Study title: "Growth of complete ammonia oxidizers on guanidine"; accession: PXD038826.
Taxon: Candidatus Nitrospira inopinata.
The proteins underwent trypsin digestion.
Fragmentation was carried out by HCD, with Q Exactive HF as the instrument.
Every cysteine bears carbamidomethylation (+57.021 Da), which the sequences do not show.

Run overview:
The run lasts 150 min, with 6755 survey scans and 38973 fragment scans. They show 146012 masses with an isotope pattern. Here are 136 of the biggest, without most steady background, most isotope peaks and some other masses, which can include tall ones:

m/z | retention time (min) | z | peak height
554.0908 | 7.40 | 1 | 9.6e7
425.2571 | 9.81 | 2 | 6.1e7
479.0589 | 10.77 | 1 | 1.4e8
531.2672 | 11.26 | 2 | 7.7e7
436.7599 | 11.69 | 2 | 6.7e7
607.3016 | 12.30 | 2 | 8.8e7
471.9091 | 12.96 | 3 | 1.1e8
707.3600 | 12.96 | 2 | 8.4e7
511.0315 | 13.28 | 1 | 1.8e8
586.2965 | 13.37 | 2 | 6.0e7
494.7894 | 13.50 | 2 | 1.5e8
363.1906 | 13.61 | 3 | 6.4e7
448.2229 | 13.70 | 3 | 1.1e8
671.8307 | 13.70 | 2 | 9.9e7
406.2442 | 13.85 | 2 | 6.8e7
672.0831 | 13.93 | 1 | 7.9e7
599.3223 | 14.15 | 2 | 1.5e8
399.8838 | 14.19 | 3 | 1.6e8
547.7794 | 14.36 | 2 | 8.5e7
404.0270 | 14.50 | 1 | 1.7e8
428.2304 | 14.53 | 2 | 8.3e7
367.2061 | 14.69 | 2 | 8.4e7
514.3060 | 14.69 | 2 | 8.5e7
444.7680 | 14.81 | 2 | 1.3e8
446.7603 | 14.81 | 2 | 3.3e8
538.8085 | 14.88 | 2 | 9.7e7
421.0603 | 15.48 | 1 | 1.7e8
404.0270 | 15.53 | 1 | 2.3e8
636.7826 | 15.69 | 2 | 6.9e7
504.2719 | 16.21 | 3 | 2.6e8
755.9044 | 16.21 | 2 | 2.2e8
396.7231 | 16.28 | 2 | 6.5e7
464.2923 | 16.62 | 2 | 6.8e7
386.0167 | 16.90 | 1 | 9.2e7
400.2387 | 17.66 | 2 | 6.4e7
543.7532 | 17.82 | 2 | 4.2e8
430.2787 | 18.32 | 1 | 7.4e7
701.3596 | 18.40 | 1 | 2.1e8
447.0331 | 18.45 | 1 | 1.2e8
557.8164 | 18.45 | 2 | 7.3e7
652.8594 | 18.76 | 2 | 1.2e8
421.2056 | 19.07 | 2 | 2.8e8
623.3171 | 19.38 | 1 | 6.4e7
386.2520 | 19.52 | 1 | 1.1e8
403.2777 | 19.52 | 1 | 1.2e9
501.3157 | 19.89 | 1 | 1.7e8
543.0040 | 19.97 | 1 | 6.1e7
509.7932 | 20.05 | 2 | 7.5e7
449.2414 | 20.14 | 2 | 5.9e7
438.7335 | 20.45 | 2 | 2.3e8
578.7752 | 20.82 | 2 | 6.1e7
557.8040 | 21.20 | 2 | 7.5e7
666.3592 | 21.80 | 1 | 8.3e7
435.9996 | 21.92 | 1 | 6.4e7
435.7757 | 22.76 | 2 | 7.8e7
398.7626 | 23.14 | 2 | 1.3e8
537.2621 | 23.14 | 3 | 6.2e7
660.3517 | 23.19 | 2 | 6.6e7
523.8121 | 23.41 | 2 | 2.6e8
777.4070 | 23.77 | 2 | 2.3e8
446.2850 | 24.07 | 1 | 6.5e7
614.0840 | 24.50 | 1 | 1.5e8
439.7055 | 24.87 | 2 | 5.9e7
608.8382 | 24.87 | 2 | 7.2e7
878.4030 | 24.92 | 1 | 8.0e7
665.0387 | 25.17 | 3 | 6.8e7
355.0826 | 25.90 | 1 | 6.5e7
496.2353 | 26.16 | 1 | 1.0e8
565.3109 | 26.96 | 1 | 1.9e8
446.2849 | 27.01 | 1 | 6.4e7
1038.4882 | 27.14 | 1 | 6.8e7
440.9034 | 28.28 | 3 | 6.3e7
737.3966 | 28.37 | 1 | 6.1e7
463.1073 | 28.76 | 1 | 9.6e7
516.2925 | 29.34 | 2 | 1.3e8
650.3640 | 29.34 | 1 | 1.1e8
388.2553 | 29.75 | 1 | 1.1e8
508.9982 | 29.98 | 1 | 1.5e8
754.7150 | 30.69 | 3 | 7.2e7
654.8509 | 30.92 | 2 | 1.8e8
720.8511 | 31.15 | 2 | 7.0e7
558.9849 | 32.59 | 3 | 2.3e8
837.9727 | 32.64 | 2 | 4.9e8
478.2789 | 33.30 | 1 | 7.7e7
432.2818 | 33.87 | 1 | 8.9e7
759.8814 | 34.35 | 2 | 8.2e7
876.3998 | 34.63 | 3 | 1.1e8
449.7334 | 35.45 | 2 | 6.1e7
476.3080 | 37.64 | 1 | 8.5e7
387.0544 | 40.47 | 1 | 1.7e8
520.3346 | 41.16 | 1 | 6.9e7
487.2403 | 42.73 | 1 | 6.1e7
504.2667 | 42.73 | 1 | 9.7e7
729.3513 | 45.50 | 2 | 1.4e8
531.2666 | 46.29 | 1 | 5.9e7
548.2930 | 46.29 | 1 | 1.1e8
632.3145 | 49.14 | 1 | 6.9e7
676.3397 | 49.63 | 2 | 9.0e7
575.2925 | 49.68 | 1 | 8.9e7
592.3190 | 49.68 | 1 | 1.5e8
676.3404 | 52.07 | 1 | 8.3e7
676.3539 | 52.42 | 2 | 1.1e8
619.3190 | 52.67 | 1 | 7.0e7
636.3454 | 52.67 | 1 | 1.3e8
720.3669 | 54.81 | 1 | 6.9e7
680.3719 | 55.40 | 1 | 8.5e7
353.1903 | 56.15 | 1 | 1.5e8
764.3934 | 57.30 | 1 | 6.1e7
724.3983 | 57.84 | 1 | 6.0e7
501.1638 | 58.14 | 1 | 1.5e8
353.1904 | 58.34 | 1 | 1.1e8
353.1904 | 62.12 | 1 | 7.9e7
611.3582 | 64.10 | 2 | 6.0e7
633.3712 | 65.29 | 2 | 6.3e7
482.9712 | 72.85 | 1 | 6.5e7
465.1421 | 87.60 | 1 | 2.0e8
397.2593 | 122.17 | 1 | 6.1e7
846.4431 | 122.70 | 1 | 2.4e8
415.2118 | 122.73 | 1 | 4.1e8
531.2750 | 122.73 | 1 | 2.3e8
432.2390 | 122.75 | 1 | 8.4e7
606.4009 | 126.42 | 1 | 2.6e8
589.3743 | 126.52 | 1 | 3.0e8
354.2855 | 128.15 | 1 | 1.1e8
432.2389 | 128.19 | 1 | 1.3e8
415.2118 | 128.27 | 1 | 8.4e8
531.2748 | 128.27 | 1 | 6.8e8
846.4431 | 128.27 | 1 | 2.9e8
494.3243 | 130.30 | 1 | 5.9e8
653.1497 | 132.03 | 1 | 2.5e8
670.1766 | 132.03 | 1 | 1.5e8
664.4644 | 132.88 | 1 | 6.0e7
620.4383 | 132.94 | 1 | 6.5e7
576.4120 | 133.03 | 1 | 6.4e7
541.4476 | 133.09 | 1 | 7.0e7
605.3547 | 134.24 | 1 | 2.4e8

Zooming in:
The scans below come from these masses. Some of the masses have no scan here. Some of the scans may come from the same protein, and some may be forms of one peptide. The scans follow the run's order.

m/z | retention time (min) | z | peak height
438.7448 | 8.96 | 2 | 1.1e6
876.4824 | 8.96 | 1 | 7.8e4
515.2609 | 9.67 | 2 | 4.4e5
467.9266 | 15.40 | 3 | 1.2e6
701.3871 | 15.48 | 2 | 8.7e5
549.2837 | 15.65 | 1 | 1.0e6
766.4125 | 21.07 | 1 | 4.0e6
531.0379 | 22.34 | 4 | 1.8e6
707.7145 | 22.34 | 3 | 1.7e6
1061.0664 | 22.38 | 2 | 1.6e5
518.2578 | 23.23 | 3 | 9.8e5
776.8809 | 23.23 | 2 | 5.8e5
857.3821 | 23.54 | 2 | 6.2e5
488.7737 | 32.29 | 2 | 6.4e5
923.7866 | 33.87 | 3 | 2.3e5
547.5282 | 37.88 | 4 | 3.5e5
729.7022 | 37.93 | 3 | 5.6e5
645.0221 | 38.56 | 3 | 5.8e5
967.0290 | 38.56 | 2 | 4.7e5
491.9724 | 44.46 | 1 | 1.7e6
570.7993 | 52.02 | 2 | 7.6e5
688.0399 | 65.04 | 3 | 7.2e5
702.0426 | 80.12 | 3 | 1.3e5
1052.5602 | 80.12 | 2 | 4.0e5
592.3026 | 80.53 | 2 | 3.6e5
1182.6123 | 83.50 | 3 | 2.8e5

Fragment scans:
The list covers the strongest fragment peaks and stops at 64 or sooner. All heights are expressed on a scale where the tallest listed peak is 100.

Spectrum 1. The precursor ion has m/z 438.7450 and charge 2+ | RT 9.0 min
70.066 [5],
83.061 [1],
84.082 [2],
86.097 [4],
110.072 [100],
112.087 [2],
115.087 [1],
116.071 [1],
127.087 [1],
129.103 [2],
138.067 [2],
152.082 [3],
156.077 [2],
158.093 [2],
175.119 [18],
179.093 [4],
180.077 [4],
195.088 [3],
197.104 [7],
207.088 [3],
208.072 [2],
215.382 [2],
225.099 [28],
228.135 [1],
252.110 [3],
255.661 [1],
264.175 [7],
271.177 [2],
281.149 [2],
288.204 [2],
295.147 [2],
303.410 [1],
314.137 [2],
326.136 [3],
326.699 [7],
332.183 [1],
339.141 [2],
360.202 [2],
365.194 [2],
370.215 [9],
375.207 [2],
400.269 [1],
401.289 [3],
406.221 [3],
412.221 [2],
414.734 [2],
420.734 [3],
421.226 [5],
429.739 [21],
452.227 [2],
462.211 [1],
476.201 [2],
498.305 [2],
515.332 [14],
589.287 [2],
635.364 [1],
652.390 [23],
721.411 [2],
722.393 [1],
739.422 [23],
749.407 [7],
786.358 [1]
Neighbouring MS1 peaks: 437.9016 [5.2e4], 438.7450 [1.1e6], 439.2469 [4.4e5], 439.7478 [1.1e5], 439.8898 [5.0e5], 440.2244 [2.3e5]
Annotated peaks: [(175.119, "y1 +R"), (288.204, "y2 +I"), (401.289, "y3 +I"), (515.332, "y4 +N"), (652.390, "y5 +H"), (326.699, "y5++"), (739.422, "y6 +S"), (370.215, "y6++"), (225.099, "b2 +HS"), (476.201, "b4 +HN"), (589.287, "b5 +I"), (295.147, "b5++"), (158.093, "y1-NH3"), (271.177, "y2-NH3"), (498.305, "y4-NH3"), (635.364, "y5-NH3"), (721.411, "y6-H2O"), (722.393, "y6-NH3"), (207.088, "b2-H2O"), (197.104, "a2"), (429.739, "precursor-H2O++"), (228.135, "NI internal"), (252.110, "HN internal"), (339.141, "SHN internal"), (365.194, "HNI internal"), (452.227, "SHNI internal"), (86.097, "L/I immonium"), (110.072, "H immonium"), (112.087, "R-NH3 immonium")]
Possible sequences: {"HSHNIIR": "99%"}

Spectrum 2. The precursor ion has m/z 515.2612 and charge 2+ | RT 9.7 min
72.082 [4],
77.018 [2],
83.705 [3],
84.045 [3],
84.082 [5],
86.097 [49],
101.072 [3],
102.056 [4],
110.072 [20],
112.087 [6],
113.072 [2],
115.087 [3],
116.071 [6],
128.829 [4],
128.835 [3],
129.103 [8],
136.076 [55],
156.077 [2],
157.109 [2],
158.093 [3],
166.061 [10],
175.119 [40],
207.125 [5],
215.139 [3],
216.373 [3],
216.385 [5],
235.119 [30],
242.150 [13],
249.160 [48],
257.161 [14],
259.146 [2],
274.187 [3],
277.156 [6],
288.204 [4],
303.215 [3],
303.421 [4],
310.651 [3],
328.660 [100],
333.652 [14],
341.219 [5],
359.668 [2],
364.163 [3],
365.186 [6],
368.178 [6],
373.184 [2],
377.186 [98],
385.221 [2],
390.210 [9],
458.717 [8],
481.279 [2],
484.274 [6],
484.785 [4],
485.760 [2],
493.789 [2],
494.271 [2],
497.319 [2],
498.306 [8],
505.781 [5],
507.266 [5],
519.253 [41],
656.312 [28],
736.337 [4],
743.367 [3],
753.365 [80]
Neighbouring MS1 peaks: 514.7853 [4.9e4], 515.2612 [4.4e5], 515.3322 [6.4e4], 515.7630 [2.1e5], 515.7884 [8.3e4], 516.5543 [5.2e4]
Annotated peaks: [(175.119, "y1 +R"), (390.210, "y3 +NT"), (519.253, "y4 +E"), (656.312, "y5 +H"), (328.660, "y5++"), (753.365, "y6 +P"), (377.186, "y6++"), (458.717, "y7++ +Y"), (277.156, "b2 +IY"), (157.109, "y1-H2O"), (158.093, "y1-NH3"), (373.184, "y3-NH3"), (368.178, "y6-H2O++"), (259.146, "b2-H2O"), (736.337, "b6-H2O"), (249.160, "a2"), (207.125, "PH-CO internal"), (235.119, "PH internal"), (364.163, "PHE internal"), (84.045, "E-H2O immonium"), (86.097, "L/I immonium"), (102.056, "E immonium"), (110.072, "H immonium"), (112.087, "R-NH3 immonium"), (136.076, "Y immonium")]
Possible sequences: {"IYPHENTR": "99%"}

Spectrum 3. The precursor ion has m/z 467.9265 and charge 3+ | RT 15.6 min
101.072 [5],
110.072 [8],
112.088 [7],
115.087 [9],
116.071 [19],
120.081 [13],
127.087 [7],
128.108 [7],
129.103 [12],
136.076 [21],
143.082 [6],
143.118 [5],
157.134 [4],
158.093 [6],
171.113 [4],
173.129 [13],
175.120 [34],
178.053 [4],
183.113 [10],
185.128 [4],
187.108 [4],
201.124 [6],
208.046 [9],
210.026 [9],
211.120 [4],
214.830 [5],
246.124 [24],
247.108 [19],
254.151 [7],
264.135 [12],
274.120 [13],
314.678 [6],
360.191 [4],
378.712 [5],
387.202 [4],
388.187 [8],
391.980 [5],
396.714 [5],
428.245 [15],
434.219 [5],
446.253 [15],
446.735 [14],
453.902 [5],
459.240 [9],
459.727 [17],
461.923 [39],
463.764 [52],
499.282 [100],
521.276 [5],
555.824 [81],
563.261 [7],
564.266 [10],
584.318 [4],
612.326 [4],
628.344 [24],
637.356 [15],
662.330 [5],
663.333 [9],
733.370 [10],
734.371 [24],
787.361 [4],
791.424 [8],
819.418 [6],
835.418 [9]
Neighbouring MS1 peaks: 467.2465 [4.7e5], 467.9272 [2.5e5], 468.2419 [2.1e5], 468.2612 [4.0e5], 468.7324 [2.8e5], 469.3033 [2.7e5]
Annotated peaks: [(175.120, "y1 +R"), (628.344, "y6"), (314.678, "y6++"), (428.245, "y8++ +AR"), (463.764, "y9++ +A"), (499.282, "y10++ +A"), (555.824, "y11++ +L"), (637.356, "y12++ +Y"), (158.093, "y1-NH3"), (274.120, "b2-H2O"), (387.202, "b3-H2O"), (388.187, "b3-NH3"), (378.712, "b7-H2O++"), (521.276, "b10-H2O++"), (101.072, "a1"), (264.135, "a2"), (461.923, "precursor-H2O+++"), (115.087, "AA-CO internal"), (143.082, "AA internal"), (157.134, "LA-CO internal"), (185.128, "LA internal"), (112.088, "R-NH3 immonium"), (136.076, "Y immonium")]
Possible sequences: {"QYLAAARPTSPAR": "99%"}

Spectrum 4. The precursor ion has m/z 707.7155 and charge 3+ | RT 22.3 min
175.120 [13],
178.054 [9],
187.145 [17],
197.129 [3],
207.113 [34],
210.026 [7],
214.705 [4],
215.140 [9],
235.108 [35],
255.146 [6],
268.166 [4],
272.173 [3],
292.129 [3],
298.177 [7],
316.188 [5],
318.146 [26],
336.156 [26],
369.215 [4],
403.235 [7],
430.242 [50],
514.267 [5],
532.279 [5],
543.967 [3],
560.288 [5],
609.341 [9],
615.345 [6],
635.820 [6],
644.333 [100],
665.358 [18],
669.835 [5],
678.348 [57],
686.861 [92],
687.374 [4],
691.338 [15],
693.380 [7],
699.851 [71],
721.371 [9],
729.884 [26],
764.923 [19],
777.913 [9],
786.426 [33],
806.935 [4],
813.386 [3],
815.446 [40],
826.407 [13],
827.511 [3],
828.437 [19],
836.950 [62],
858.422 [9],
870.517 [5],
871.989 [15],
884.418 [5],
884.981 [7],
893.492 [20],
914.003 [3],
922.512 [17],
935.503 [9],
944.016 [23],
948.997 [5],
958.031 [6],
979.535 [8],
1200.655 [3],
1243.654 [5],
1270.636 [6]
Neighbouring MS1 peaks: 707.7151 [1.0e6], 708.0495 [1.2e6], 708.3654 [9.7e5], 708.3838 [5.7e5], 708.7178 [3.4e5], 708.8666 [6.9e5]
Annotated peaks: [(175.120, "y1 +R"), (272.173, "y2 +P"), (430.242, "y4 +AS"), (826.407, "y8"), (560.288, "y10++ +HR"), (644.333, "y12++ +PA"), (729.884, "y13++ +K(+43.01)"), (786.426, "y14++ +L"), (836.950, "y15++ +T"), (893.492, "y16++ +L"), (944.016, "y17++ +T"), (979.535, "y18++ +A"), (235.108, "b2 +YA"), (336.156, "b3 +T"), (255.146, "y2-NH3"), (1270.636, "y12-NH3"), (635.820, "y12-NH3++"), (721.371, "y13-NH3++"), (777.913, "y14-NH3++"), (828.437, "y15-NH3++"), (884.981, "y16-NH3++"), (935.503, "y17-NH3++"), (318.146, "b3-H2O"), (532.279, "b5-H2O"), (207.113, "a2"), (187.145, "TL-CO internal"), (197.129, "TL-H2O internal"), (215.140, "TL internal"), (298.177, "TLT-H2O internal"), (316.188, "TLT internal")]
Possible sequences: {"YATLTLK(+43.01)PAHRPSPDASPR": "90%"}

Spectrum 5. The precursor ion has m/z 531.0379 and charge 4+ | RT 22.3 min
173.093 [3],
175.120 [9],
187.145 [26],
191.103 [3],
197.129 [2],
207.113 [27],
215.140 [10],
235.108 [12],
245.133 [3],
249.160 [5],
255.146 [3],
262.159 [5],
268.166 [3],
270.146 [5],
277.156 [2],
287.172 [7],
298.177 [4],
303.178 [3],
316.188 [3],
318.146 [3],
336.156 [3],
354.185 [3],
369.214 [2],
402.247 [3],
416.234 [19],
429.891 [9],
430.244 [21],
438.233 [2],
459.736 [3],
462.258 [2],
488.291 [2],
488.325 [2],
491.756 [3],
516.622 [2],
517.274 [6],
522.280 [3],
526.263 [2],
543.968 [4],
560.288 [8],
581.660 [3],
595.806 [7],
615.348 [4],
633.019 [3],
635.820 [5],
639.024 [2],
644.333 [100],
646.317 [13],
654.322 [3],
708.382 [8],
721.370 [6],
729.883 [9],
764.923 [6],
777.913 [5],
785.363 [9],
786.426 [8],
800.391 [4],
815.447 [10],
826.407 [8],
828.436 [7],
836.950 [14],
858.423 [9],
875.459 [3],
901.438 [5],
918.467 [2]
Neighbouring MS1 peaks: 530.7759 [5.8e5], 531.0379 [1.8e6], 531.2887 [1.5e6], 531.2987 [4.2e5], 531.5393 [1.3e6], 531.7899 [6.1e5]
The same neutral mass and time as scan 4, whose b3, y4, y8, y10++, y12++, y13++, y14++ and y15++ are here too. So this is probably the same peptide, though this scan can't settle it alone.
Annotated peaks: no ion series assigned
Possible sequences: none found

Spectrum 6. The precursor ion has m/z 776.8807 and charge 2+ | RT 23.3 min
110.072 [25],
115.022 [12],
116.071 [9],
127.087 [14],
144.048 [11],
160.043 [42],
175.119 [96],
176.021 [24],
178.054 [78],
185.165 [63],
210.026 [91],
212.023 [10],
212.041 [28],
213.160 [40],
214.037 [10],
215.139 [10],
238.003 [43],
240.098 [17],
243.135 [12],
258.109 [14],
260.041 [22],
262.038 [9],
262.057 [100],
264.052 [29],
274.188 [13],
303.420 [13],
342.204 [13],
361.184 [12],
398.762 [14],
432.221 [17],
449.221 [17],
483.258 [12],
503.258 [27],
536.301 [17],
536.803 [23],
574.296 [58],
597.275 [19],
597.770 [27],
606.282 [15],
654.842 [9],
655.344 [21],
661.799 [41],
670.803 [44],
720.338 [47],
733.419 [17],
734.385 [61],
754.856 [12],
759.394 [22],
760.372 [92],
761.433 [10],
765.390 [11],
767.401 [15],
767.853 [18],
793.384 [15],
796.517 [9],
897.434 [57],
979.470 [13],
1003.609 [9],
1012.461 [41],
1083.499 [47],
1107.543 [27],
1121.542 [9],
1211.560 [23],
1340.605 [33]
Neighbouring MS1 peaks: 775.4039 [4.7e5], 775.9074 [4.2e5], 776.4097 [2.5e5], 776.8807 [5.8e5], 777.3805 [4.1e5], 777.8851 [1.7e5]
Annotated peaks: [(175.119, "y1 +R"), (361.184, "y3 +AD"), (432.221, "y4 +A"), (503.258, "y5 +A"), (574.296, "y6 +A"), (760.372, "y7 +W"), (897.434, "y8 +H"), (449.221, "y8++"), (1012.461, "y9 +D"), (1083.499, "y10 +A"), (1211.560, "y11 +Q"), (606.282, "y11++"), (1340.605, "y12 +E"), (670.803, "y12++"), (720.338, "y13++ +V"), (213.160, "b2 +IV"), (342.204, "b3 +E"), (793.384, "b7"), (979.470, "b8 +W"), (1121.542, "b10 +AA"), (597.275, "y11-H2O++"), (597.770, "y11-NH3++"), (661.799, "y12-H2O++"), (185.165, "a2"), (765.390, "a7"), (240.098, "EQ-H2O internal"), (258.109, "EQ internal"), (110.072, "H immonium")]
Possible sequences: {"IVEQADHWAAAADR": "99%"}

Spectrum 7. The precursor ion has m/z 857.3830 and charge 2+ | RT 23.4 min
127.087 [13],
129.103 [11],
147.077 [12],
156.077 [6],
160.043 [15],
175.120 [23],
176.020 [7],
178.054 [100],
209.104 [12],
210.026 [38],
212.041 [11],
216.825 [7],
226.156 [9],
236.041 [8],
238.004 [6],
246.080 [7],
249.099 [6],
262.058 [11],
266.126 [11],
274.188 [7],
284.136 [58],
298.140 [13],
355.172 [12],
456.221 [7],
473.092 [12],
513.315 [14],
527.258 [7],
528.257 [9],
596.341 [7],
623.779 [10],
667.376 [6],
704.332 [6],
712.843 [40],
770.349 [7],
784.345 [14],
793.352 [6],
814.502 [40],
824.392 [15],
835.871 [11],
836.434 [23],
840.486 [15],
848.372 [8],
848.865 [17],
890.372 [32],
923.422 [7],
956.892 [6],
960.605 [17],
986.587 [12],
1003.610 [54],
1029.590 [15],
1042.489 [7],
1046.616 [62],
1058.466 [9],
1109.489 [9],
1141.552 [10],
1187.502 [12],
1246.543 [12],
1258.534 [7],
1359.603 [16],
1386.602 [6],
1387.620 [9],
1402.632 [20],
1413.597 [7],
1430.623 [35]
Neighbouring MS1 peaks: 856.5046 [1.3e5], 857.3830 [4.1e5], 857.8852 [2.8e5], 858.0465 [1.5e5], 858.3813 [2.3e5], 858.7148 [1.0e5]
Annotated peaks: [(147.077, "y1 +Q"), (284.136, "y2 +H"), (355.172, "y3 +A"), (456.221, "y4 +T"), (527.258, "y5 +A"), (824.392, "y8 +PAE"), (712.843, "y13++"), (770.349, "y14++ +D"), (890.372, "b7"), (1058.466, "b9 +PA"), (1187.502, "b10 +E"), (1258.534, "b11 +A"), (1430.623, "b13 +TA"), (784.345, "b14++ +H"), (266.126, "y2-H2O"), (704.332, "y13-NH3++"), (1413.597, "b13-NH3"), (1402.632, "a13"), (848.372, "precursor-H2O++"), (848.865, "precursor-NH3++"), (298.140, "EPA internal")]
Possible sequences: {"(+43.01)-MDVRESEPAEATAHQ": "55%"}

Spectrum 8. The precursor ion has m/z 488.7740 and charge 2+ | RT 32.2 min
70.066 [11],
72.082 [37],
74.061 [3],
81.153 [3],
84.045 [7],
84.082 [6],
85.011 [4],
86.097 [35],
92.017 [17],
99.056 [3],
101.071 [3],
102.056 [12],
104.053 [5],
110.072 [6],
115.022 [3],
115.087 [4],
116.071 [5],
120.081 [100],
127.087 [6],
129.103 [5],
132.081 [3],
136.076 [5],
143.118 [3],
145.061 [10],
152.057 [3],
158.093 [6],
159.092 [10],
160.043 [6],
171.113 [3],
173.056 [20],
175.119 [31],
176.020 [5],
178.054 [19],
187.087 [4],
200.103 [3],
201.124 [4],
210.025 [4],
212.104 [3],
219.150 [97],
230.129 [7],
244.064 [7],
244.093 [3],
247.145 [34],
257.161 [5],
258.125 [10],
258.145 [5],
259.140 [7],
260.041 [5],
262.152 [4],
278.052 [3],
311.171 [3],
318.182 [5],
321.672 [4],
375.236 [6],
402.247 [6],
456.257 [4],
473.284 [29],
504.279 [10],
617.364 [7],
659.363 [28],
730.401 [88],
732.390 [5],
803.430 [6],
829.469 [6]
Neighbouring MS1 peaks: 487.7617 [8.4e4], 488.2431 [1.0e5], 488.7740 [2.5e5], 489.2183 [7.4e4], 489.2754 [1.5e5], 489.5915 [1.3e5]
Annotated peaks: [(175.119, "y1 +R"), (402.247, "y3 +QV"), (473.284, "y4 +A"), (659.363, "y5 +W"), (730.401, "y6 +A"), (829.469, "y7 +V"), (247.145, "b2 +FV"), (318.182, "b3 +A"), (158.093, "y1-NH3"), (257.161, "y2-NH3"), (456.257, "y4-NH3"), (321.672, "y5-NH3++"), (219.150, "a2"), (143.118, "VA-CO internal"), (171.113, "VA internal"), (200.103, "AQ internal"), (230.129, "AW-CO internal"), (258.125, "AW internal"), (72.082, "V immonium"), (84.045, "Q-NH3 immonium"), (101.071, "Q immonium"), (120.081, "F immonium"), (159.092, "W immonium")]
Possible sequences: {"FVAWAQVR": "99%"}

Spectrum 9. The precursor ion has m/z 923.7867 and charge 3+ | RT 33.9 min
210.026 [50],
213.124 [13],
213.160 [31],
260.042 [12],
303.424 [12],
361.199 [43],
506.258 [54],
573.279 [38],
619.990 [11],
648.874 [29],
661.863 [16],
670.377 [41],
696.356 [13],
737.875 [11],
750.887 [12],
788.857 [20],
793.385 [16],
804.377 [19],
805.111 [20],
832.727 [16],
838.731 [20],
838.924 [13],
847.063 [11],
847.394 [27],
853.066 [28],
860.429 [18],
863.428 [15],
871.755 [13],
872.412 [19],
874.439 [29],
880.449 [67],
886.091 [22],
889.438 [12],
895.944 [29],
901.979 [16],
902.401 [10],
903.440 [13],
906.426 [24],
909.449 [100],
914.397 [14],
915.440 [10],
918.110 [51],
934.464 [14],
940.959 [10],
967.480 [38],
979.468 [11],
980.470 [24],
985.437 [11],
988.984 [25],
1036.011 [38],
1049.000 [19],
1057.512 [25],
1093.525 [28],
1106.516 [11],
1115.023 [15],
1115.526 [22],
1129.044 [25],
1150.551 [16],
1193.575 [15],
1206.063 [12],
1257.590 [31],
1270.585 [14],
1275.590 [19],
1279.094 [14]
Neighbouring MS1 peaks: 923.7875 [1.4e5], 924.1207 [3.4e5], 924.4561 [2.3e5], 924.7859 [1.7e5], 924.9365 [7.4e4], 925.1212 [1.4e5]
Annotated peaks: [(506.258, "y4"), (889.438, "y7 +PK(+43.01)D"), (696.356, "y11++"), (860.429, "y15++"), (895.944, "y16++ +A"), (988.984, "y17++ +W"), (1057.512, "y18++ +H"), (1115.023, "y19++ +D"), (1150.551, "y20++ +A"), (1279.094, "y22++ +EQ"), (853.066, "y22+++"), (886.091, "y23+++ +V"), (213.160, "b2 +IV"), (793.385, "b7"), (979.468, "b8 +W"), (940.959, "b17++"), (872.412, "y7-NH3"), (1049.000, "y18-NH3++"), (1106.516, "y19-NH3++"), (1206.063, "y21-NH3++"), (1270.585, "y22-NH3++"), (980.470, "b18-H2O++"), (918.110, "precursor-NH3+++"), (1115.526, "y19++ isotope")]
Possible sequences: {"IVEQADHWAAAADRAQFPK(+43.01)DTTER": "35%"}

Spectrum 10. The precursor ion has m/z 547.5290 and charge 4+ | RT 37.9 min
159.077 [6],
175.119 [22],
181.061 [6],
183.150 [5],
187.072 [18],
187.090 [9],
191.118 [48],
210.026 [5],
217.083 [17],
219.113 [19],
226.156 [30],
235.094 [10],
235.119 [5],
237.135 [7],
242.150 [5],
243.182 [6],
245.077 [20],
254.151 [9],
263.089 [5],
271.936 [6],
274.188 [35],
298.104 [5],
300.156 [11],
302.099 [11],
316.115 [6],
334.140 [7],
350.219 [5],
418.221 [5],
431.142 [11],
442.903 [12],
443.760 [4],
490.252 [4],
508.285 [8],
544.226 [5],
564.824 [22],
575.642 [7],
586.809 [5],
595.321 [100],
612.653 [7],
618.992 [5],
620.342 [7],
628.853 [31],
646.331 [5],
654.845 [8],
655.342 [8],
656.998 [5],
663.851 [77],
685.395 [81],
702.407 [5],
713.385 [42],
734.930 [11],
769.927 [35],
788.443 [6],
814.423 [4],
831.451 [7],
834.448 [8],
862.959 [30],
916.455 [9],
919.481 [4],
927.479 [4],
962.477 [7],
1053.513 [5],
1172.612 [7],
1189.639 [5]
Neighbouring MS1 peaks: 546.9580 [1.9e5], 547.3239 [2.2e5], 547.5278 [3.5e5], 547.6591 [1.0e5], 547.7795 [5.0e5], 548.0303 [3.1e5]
Annotated peaks: [(175.119, "y1 +R"), (274.188, "y2 +V"), (418.221, "y6++"), (490.252, "y8++ +SG"), (1189.639, "y10 +PL"), (595.321, "y10++"), (663.851, "y11++ +H"), (442.903, "y11+++"), (713.385, "y12++ +V"), (769.927, "y13++ +L"), (834.448, "y14++ +E"), (862.959, "y15++ +G"), (575.642, "y15+++"), (927.479, "y16++ +E"), (656.998, "y17+++ +D"), (219.113, "b2 +FA"), (334.140, "b3 +D"), (962.477, "y8-NH3"), (1172.612, "y10-NH3"), (586.809, "y10-NH3++"), (654.845, "y11-H2O++"), (655.342, "y11-NH3++"), (191.118, "a2"), (159.077, "AD-CO internal"), (187.072, "AD internal"), (217.083, "DE-CO internal"), (235.119, "HP internal"), (237.135, "VH internal"), (245.077, "DE internal"), (298.104, "ADE-H2O internal"), (300.156, "GEL internal"), (302.099, "DEG internal"), (316.115, "ADE internal"), (350.219, "LVH internal"), (431.142, "DEGE internal")]
Possible sequences: {"FADEGELVHPLSGERFEVR": "99%"}

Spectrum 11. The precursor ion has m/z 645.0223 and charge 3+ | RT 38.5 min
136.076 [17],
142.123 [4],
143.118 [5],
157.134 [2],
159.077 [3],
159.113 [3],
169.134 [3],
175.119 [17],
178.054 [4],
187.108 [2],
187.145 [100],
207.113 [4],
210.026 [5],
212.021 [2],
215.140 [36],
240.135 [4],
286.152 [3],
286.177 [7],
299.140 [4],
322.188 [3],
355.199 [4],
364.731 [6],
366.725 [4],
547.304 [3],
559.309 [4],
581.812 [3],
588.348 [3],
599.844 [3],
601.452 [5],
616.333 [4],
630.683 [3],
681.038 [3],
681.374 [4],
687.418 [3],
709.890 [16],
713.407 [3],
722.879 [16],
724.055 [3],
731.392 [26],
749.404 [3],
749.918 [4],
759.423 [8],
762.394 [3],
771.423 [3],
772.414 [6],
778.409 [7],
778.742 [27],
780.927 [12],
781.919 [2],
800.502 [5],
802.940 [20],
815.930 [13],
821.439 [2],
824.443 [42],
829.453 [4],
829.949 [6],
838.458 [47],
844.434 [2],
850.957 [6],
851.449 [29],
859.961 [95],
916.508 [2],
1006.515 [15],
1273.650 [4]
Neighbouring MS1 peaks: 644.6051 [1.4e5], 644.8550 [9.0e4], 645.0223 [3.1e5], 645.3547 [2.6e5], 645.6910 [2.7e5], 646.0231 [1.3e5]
Annotated peaks: [(175.119, "y1 +R"), (547.304, "y4 +LMQ"), (762.394, "y6 +SQ"), (1006.515, "y8 +PF"), (581.812, "y9++ +R"), (731.392, "y12++ +K(+43.01)GA"), (780.927, "y13++ +V"), (824.443, "y14++ +S"), (859.961, "y15++ +A"), (916.508, "y16++ +L"), (215.140, "b2 +TL"), (286.177, "b3 +A"), (286.152, "y2-NH3"), (1273.650, "y11-NH3"), (722.879, "y12-NH3++"), (772.414, "y13-NH3++"), (850.957, "y15-H2O++"), (851.449, "y15-NH3++"), (355.199, "b4-H2O"), (187.145, "a2"), (159.077, "AS internal"), (159.113, "SV-CO internal"), (187.108, "SV internal")]
Possible sequences: {"TLASVK(+43.01)GARPFSQLMQR": "90%"}

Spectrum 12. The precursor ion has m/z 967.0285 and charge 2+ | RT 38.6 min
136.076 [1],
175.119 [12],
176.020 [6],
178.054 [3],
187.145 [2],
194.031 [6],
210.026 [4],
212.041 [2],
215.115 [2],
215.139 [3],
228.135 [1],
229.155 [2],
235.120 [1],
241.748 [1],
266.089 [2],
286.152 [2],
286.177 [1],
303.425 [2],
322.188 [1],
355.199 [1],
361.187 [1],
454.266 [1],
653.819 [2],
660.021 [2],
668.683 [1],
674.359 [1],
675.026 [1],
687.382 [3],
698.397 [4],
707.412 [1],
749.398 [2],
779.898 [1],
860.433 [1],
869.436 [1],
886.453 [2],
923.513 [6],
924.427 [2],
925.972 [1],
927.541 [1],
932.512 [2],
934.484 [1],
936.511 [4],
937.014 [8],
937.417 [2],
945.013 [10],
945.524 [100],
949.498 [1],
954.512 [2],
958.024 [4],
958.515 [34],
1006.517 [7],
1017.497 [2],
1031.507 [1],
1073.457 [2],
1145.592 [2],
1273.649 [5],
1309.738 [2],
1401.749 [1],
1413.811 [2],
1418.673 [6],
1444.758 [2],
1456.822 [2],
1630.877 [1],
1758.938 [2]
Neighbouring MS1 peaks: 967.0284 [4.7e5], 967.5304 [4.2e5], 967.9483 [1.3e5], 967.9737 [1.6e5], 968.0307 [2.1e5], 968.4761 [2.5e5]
Annotated peaks: [(175.119, "y1 +R"), (1006.517, "y8"), (215.139, "b2 +TL"), (286.177, "b3 +A"), (927.541, "b9"), (1630.877, "b15"), (1758.938, "b16 +Q"), (286.152, "y2-NH3"), (1145.592, "y9-NH3"), (1273.649, "y11-NH3"), (1444.758, "y12-NH3"), (355.199, "b4-H2O"), (454.266, "b5-H2O"), (187.145, "a2"), (958.024, "precursor-H2O++"), (958.515, "precursor-NH3++")]
Possible sequences: {"TLASVK(+43.01)GARPFSQLMQR": "40%"}

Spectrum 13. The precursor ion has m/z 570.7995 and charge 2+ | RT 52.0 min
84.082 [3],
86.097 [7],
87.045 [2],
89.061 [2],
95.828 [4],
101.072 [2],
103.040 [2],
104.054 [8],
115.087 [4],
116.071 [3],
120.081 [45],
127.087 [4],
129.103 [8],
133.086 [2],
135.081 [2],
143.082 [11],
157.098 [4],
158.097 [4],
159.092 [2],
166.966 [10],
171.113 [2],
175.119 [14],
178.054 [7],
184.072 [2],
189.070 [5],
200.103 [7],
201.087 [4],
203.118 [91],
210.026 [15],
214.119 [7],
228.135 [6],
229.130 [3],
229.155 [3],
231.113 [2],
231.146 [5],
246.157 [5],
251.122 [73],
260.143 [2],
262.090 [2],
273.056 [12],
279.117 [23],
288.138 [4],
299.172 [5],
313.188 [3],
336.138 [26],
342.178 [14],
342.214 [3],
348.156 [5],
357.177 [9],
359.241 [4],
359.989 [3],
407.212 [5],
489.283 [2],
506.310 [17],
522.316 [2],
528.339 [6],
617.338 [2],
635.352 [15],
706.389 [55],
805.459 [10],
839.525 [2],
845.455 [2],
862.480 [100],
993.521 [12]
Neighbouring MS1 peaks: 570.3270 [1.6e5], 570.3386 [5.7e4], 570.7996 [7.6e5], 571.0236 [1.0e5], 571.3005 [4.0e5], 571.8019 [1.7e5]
Annotated peaks: [(175.119, "y1 +R"), (246.157, "y2 +A"), (359.241, "y3 +L"), (506.310, "y4 +F"), (635.352, "y5 +E"), (706.389, "y6 +A"), (805.459, "y7 +V"), (862.480, "y8 +G"), (993.521, "y9 +M"), (279.117, "b2 +FM"), (336.138, "b3 +G"), (229.130, "y2-NH3"), (342.214, "y3-NH3"), (489.283, "y4-NH3"), (617.338, "y5-H2O"), (845.455, "y8-NH3"), (251.122, "a2"), (129.103, "GV-CO internal"), (157.098, "GV internal"), (171.113, "VA internal"), (189.070, "MG internal"), (201.087, "AE internal"), (228.135, "GVA internal"), (288.138, "MGV internal"), (348.156, "AEF internal"), (357.177, "GVAE internal"), (86.097, "L/I immonium"), (104.054, "M immonium"), (120.081, "F immonium")]
Possible sequences: {"FMGVAEFLAR": "99%"}

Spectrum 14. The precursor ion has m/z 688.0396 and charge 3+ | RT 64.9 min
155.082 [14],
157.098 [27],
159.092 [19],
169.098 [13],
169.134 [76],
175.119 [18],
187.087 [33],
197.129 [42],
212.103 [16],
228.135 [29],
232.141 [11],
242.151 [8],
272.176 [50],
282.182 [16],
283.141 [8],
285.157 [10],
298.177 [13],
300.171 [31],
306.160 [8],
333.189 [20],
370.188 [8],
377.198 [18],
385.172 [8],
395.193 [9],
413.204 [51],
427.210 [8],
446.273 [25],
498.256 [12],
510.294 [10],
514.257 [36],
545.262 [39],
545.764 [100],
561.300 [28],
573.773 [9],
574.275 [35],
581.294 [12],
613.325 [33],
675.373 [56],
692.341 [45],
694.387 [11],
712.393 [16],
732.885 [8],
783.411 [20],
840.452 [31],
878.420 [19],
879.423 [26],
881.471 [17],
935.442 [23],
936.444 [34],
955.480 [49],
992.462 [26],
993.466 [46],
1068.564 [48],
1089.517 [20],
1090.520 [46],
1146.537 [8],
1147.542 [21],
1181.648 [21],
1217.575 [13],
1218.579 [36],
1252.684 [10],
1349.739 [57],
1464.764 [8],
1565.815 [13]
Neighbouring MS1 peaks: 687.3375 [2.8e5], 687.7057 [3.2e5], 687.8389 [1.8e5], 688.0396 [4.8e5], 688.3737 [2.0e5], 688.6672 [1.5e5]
Annotated peaks: [(175.119, "y1 +R"), (306.160, "y2 +M"), (377.198, "y3 +A"), (514.257, "y4 +H"), (613.325, "y5 +V"), (712.393, "y6 +V"), (840.452, "y7 +Q"), (955.480, "y8 +D"), (1068.564, "y9 +L"), (1181.648, "y10 +L"), (1252.684, "y11 +A"), (1349.739, "y12 +P"), (675.373, "y12++"), (1464.764, "y13 +D"), (732.885, "y13++"), (1565.815, "y14 +T"), (783.411, "y14++"), (881.471, "y16++ +PV"), (300.171, "b2 +LW"), (272.176, "a2"), (282.182, "PAL internal"), (298.177, "PVT internal"), (385.172, "TDPA internal"), (413.204, "PVTD internal"), (510.294, "PALLD internal"), (581.294, "PVTDPA internal"), (159.092, "W immonium")]
Possible sequences: {"LWPVTDPALLDQVVHAMR selected as M+1": "99%"}

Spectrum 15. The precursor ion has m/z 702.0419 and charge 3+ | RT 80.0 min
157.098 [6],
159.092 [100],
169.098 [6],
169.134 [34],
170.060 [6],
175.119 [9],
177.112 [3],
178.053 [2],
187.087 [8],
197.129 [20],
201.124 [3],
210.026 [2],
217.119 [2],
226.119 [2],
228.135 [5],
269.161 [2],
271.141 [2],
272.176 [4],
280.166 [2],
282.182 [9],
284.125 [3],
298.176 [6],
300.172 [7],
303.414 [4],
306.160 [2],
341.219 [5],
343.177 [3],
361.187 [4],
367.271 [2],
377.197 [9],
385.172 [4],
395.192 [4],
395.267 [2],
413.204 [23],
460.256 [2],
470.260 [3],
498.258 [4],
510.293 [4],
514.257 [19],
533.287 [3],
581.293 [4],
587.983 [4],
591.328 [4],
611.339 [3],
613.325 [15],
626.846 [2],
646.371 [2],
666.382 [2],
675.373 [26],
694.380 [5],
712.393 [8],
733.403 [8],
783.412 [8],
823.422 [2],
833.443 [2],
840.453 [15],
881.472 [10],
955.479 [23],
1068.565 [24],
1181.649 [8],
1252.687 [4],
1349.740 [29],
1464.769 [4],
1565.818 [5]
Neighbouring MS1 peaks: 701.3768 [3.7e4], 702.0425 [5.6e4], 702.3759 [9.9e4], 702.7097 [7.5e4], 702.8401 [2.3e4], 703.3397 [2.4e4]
Annotated peaks: [(175.119, "y1 +R"), (306.160, "y2 +M"), (377.197, "y3 +A"), (514.257, "y4 +H"), (613.325, "y5 +V"), (712.393, "y6 +V"), (840.453, "y7 +Q"), (955.479, "y8 +D"), (1068.565, "y9 +L"), (1181.649, "y10 +L"), (591.328, "y10++"), (1252.687, "y11 +A"), (626.846, "y11++"), (1349.740, "y12 +P"), (675.373, "y12++"), (1464.769, "y13 +D"), (1565.818, "y14 +T"), (783.412, "y14++"), (881.472, "y16++ +PV"), (587.983, "y16+++"), (157.098, "b1 +(+43.01)-L"), (343.177, "b2 +W"), (823.422, "y7-NH3"), (169.098, "PA internal"), (169.134, "PV-CO internal"), (197.129, "PV internal"), (201.124, "VT internal"), (228.135, "QV internal"), (280.166, "PVT-H2O internal"), (282.182, "PAL internal"), (284.125, "DPA internal"), (298.176, "PVT internal"), (385.172, "TDPA internal"), (395.267, "PALL internal"), (413.204, "PVTD internal"), (470.260, "LLDQ internal"), (510.293, "PALLD internal"), (581.293, "PVTDPA internal"), (159.092, "W immonium")]
Possible sequences: {"(+43.01)-LWPVTDPALLDQVVHAMR": "90%"}

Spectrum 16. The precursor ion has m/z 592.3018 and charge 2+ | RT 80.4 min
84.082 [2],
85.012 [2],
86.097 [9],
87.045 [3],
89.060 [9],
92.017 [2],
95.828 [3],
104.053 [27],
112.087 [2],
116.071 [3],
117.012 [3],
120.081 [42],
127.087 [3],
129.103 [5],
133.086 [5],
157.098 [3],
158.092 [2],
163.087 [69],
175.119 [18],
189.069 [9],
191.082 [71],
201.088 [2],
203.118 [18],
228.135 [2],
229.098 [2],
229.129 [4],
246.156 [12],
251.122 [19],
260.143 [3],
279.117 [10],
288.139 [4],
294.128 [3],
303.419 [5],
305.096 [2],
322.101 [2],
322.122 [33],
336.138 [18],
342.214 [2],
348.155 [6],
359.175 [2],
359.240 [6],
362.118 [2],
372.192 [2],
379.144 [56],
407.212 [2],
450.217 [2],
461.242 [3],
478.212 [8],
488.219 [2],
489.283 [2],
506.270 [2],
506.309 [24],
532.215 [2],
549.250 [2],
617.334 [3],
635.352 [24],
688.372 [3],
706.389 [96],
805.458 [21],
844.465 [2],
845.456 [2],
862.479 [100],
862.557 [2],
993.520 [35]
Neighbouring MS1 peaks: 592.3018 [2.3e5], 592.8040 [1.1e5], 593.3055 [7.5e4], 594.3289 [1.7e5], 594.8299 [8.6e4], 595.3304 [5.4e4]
Relative to scan 13, this peptide measures about 43.00 Da heavier. Shared peaks include that scan's y2, y3, y4, y5, y6, y7, y8 and y9. Shifted by that mass: that scan's b2 to 322.122, b3 to 379.144.
Annotated peaks: [(175.119, "y1 +R"), (246.156, "y2 +A"), (359.240, "y3 +L"), (506.309, "y4 +F"), (635.352, "y5 +E"), (706.389, "y6 +A"), (805.458, "y7 +V"), (862.479, "y8 +G"), (993.520, "y9 +M"), (191.082, "b1 +(+43.01)-F"), (322.122, "b2 +M"), (379.144, "b3 +G"), (478.212, "b4 +V"), (549.250, "b5 +A"), (158.092, "y1-NH3"), (229.129, "y2-NH3"), (342.214, "y3-NH3"), (489.283, "y4-NH3"), (688.372, "y6-H2O"), (844.465, "y8-H2O"), (845.456, "y8-NH3"), (163.087, "a1"), (294.128, "a2"), (450.217, "a4"), (129.103, "GV-CO internal"), (157.098, "GV internal"), (189.069, "MG internal"), (201.088, "AE internal"), (228.135, "GVA internal"), (288.139, "MGV internal"), (348.155, "AEF internal"), (359.175, "MGVA internal"), (461.242, "AEFL internal"), (86.097, "L/I immonium"), (104.053, "M immonium"), (112.087, "R-NH3 immonium"), (120.081, "F immonium")]
Possible sequences: {"(+43.01)-FMGVAEFLAR": "90%"}

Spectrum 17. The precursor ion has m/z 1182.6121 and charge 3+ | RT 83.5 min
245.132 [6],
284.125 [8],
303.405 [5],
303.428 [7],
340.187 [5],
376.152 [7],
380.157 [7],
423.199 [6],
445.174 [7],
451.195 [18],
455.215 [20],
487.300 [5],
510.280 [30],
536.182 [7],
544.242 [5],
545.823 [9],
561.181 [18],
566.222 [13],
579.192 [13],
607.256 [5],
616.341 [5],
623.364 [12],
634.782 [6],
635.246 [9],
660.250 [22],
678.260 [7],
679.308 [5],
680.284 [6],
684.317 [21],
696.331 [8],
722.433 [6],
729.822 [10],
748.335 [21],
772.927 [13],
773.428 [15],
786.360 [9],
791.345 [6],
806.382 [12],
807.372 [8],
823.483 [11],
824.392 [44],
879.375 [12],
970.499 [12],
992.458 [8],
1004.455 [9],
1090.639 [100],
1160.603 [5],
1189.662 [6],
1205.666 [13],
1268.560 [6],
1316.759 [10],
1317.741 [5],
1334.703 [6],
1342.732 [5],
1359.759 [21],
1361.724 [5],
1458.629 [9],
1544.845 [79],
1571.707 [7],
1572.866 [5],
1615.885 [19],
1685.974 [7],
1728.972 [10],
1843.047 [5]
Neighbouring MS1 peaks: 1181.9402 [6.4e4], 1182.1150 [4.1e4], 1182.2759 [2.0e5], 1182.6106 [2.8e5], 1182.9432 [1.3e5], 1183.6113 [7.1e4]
Annotated peaks: [(510.280, "y4"), (623.364, "y5 +L"), (722.433, "y6 +V"), (823.483, "y7 +T"), (1090.639, "y10 +PGL"), (545.823, "y10++"), (1205.666, "y11 +D"), (1334.703, "y12 +E"), (1544.845, "y14 +PL"), (772.927, "y14++"), (1615.885, "y15 +A"), (1728.972, "y16 +L"), (696.331, "b8"), (824.392, "b9 +Q"), (1458.629, "b14"), (1571.707, "b15 +L"), (380.157, "b5-NH3"), (451.195, "b6-NH3"), (566.222, "b7-NH3"), (679.308, "b8-NH3"), (806.382, "b9-H2O"), (807.372, "b9-NH3"), (245.132, "LM internal"), (284.125, "PAD internal"), (340.187, "PLE internal"), (376.152, "PYD internal"), (455.215, "PLED internal"), (536.182, "PYDC internal"), (635.246, "PYDCV internal"), (748.335, "PYDCVL internal"), (773.428, "y14++ isotope")]
Possible sequences: {"QGGGPADLQPYDCVLMLLAPLEDPGLTVLPTHR selected as M+2": "90%"}

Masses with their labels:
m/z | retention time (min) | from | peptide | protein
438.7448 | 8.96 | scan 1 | HSHNIIR | DUF1015 domain-containing protein (A0A0S4KVC5)
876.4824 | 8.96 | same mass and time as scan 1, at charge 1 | HSHNIIR | DUF1015 domain-containing protein (A0A0S4KVC5)
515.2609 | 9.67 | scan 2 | IYPHENTR | DUF1015 domain-containing protein (A0A0S4KVC5)
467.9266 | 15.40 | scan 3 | QYLAAARPTSPAR | CRISPR-associated protein (A0A0S4KUF1)
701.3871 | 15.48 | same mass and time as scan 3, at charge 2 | QYLAAARPTSPAR | CRISPR-associated protein (A0A0S4KUF1)
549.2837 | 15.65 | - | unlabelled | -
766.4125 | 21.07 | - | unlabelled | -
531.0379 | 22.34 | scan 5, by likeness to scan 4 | YATLTLK(+43.01)PAHRPSPDASPR | DUF1015 domain-containing protein (A0A0S4KVC5)
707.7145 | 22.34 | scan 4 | YATLTLK(+43.01)PAHRPSPDASPR | DUF1015 domain-containing protein (A0A0S4KVC5)
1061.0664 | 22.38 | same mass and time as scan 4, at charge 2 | YATLTLK(+43.01)PAHRPSPDASPR | DUF1015 domain-containing protein (A0A0S4KVC5)
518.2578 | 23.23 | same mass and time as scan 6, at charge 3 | IVEQADHWAAAADR | CRISPR-associated protein (A0A0S4KUF1)
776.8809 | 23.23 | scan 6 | IVEQADHWAAAADR | CRISPR-associated protein (A0A0S4KUF1)
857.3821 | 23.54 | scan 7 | (+43.01)-MDVRESEPAEATAHQ (uncertain) | CRISPR-associated protein (A0A0S4KUF1), if the peptide is right
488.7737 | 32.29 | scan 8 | FVAWAQVR | CRISPR-associated protein (A0A0S4KUF1)
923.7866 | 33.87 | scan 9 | IVEQADHWAAAADRAQFPK(+43.01)DTTER (only a guess) | CRISPR-associated protein (A0A0S4KUF1), if the peptide is right
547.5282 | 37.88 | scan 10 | FADEGELVHPLSGERFEVR | CRISPR-associated protein (A0A0S4KUF1)
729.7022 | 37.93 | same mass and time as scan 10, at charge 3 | FADEGELVHPLSGERFEVR | CRISPR-associated protein (A0A0S4KUF1)
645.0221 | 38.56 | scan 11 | TLASVK(+43.01)GARPFSQLMQR | CRISPR-associated protein (A0A0S4KUF1)
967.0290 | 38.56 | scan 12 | TLASVK(+43.01)GARPFSQLMQR (only a guess) | CRISPR-associated protein (A0A0S4KUF1), if the peptide is right
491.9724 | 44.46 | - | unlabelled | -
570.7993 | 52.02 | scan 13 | FMGVAEFLAR | CRISPR-associated protein (A0A0S4KUF1)
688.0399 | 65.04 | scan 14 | LWPVTDPALLDQVVHAMR selected as M+1 | DUF1015 domain-containing protein (A0A0S4KVC5)
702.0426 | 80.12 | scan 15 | (+43.01)-LWPVTDPALLDQVVHAMR | DUF1015 domain-containing protein (A0A0S4KVC5)
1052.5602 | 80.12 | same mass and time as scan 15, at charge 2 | (+43.01)-LWPVTDPALLDQVVHAMR | DUF1015 domain-containing protein (A0A0S4KVC5)
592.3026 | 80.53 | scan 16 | (+43.01)-FMGVAEFLAR | CRISPR-associated protein (A0A0S4KUF1)
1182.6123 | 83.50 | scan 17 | QGGGPADLQPYDCVLMLLAPLEDPGLTVLPTHR selected as M+2 | DUF1015 domain-containing protein (A0A0S4KVC5)

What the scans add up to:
- Scans 1, 2, 4, 14, 15 and 17: 5 peptides of DUF1015 domain-containing protein (NITINOP_3382, A0A0S4KVC5, Candidatus Nitrospira). These scans cover residues 43-49, 128-135, 194-211, 236-268 and 331-349 of its 439 residues.
- Scans 3, 6, 8, 10, 11, 13 and 16: 6 peptides of CRISPR-associated protein (NITINOP_1045, A0A0S4KUF1, Candidatus Nitrospira). These scans cover residues 71-84, 95-121, 443-459, 703-715 and 955-964 of its 982 residues. Scans 7, 9 and 12 may belong here too.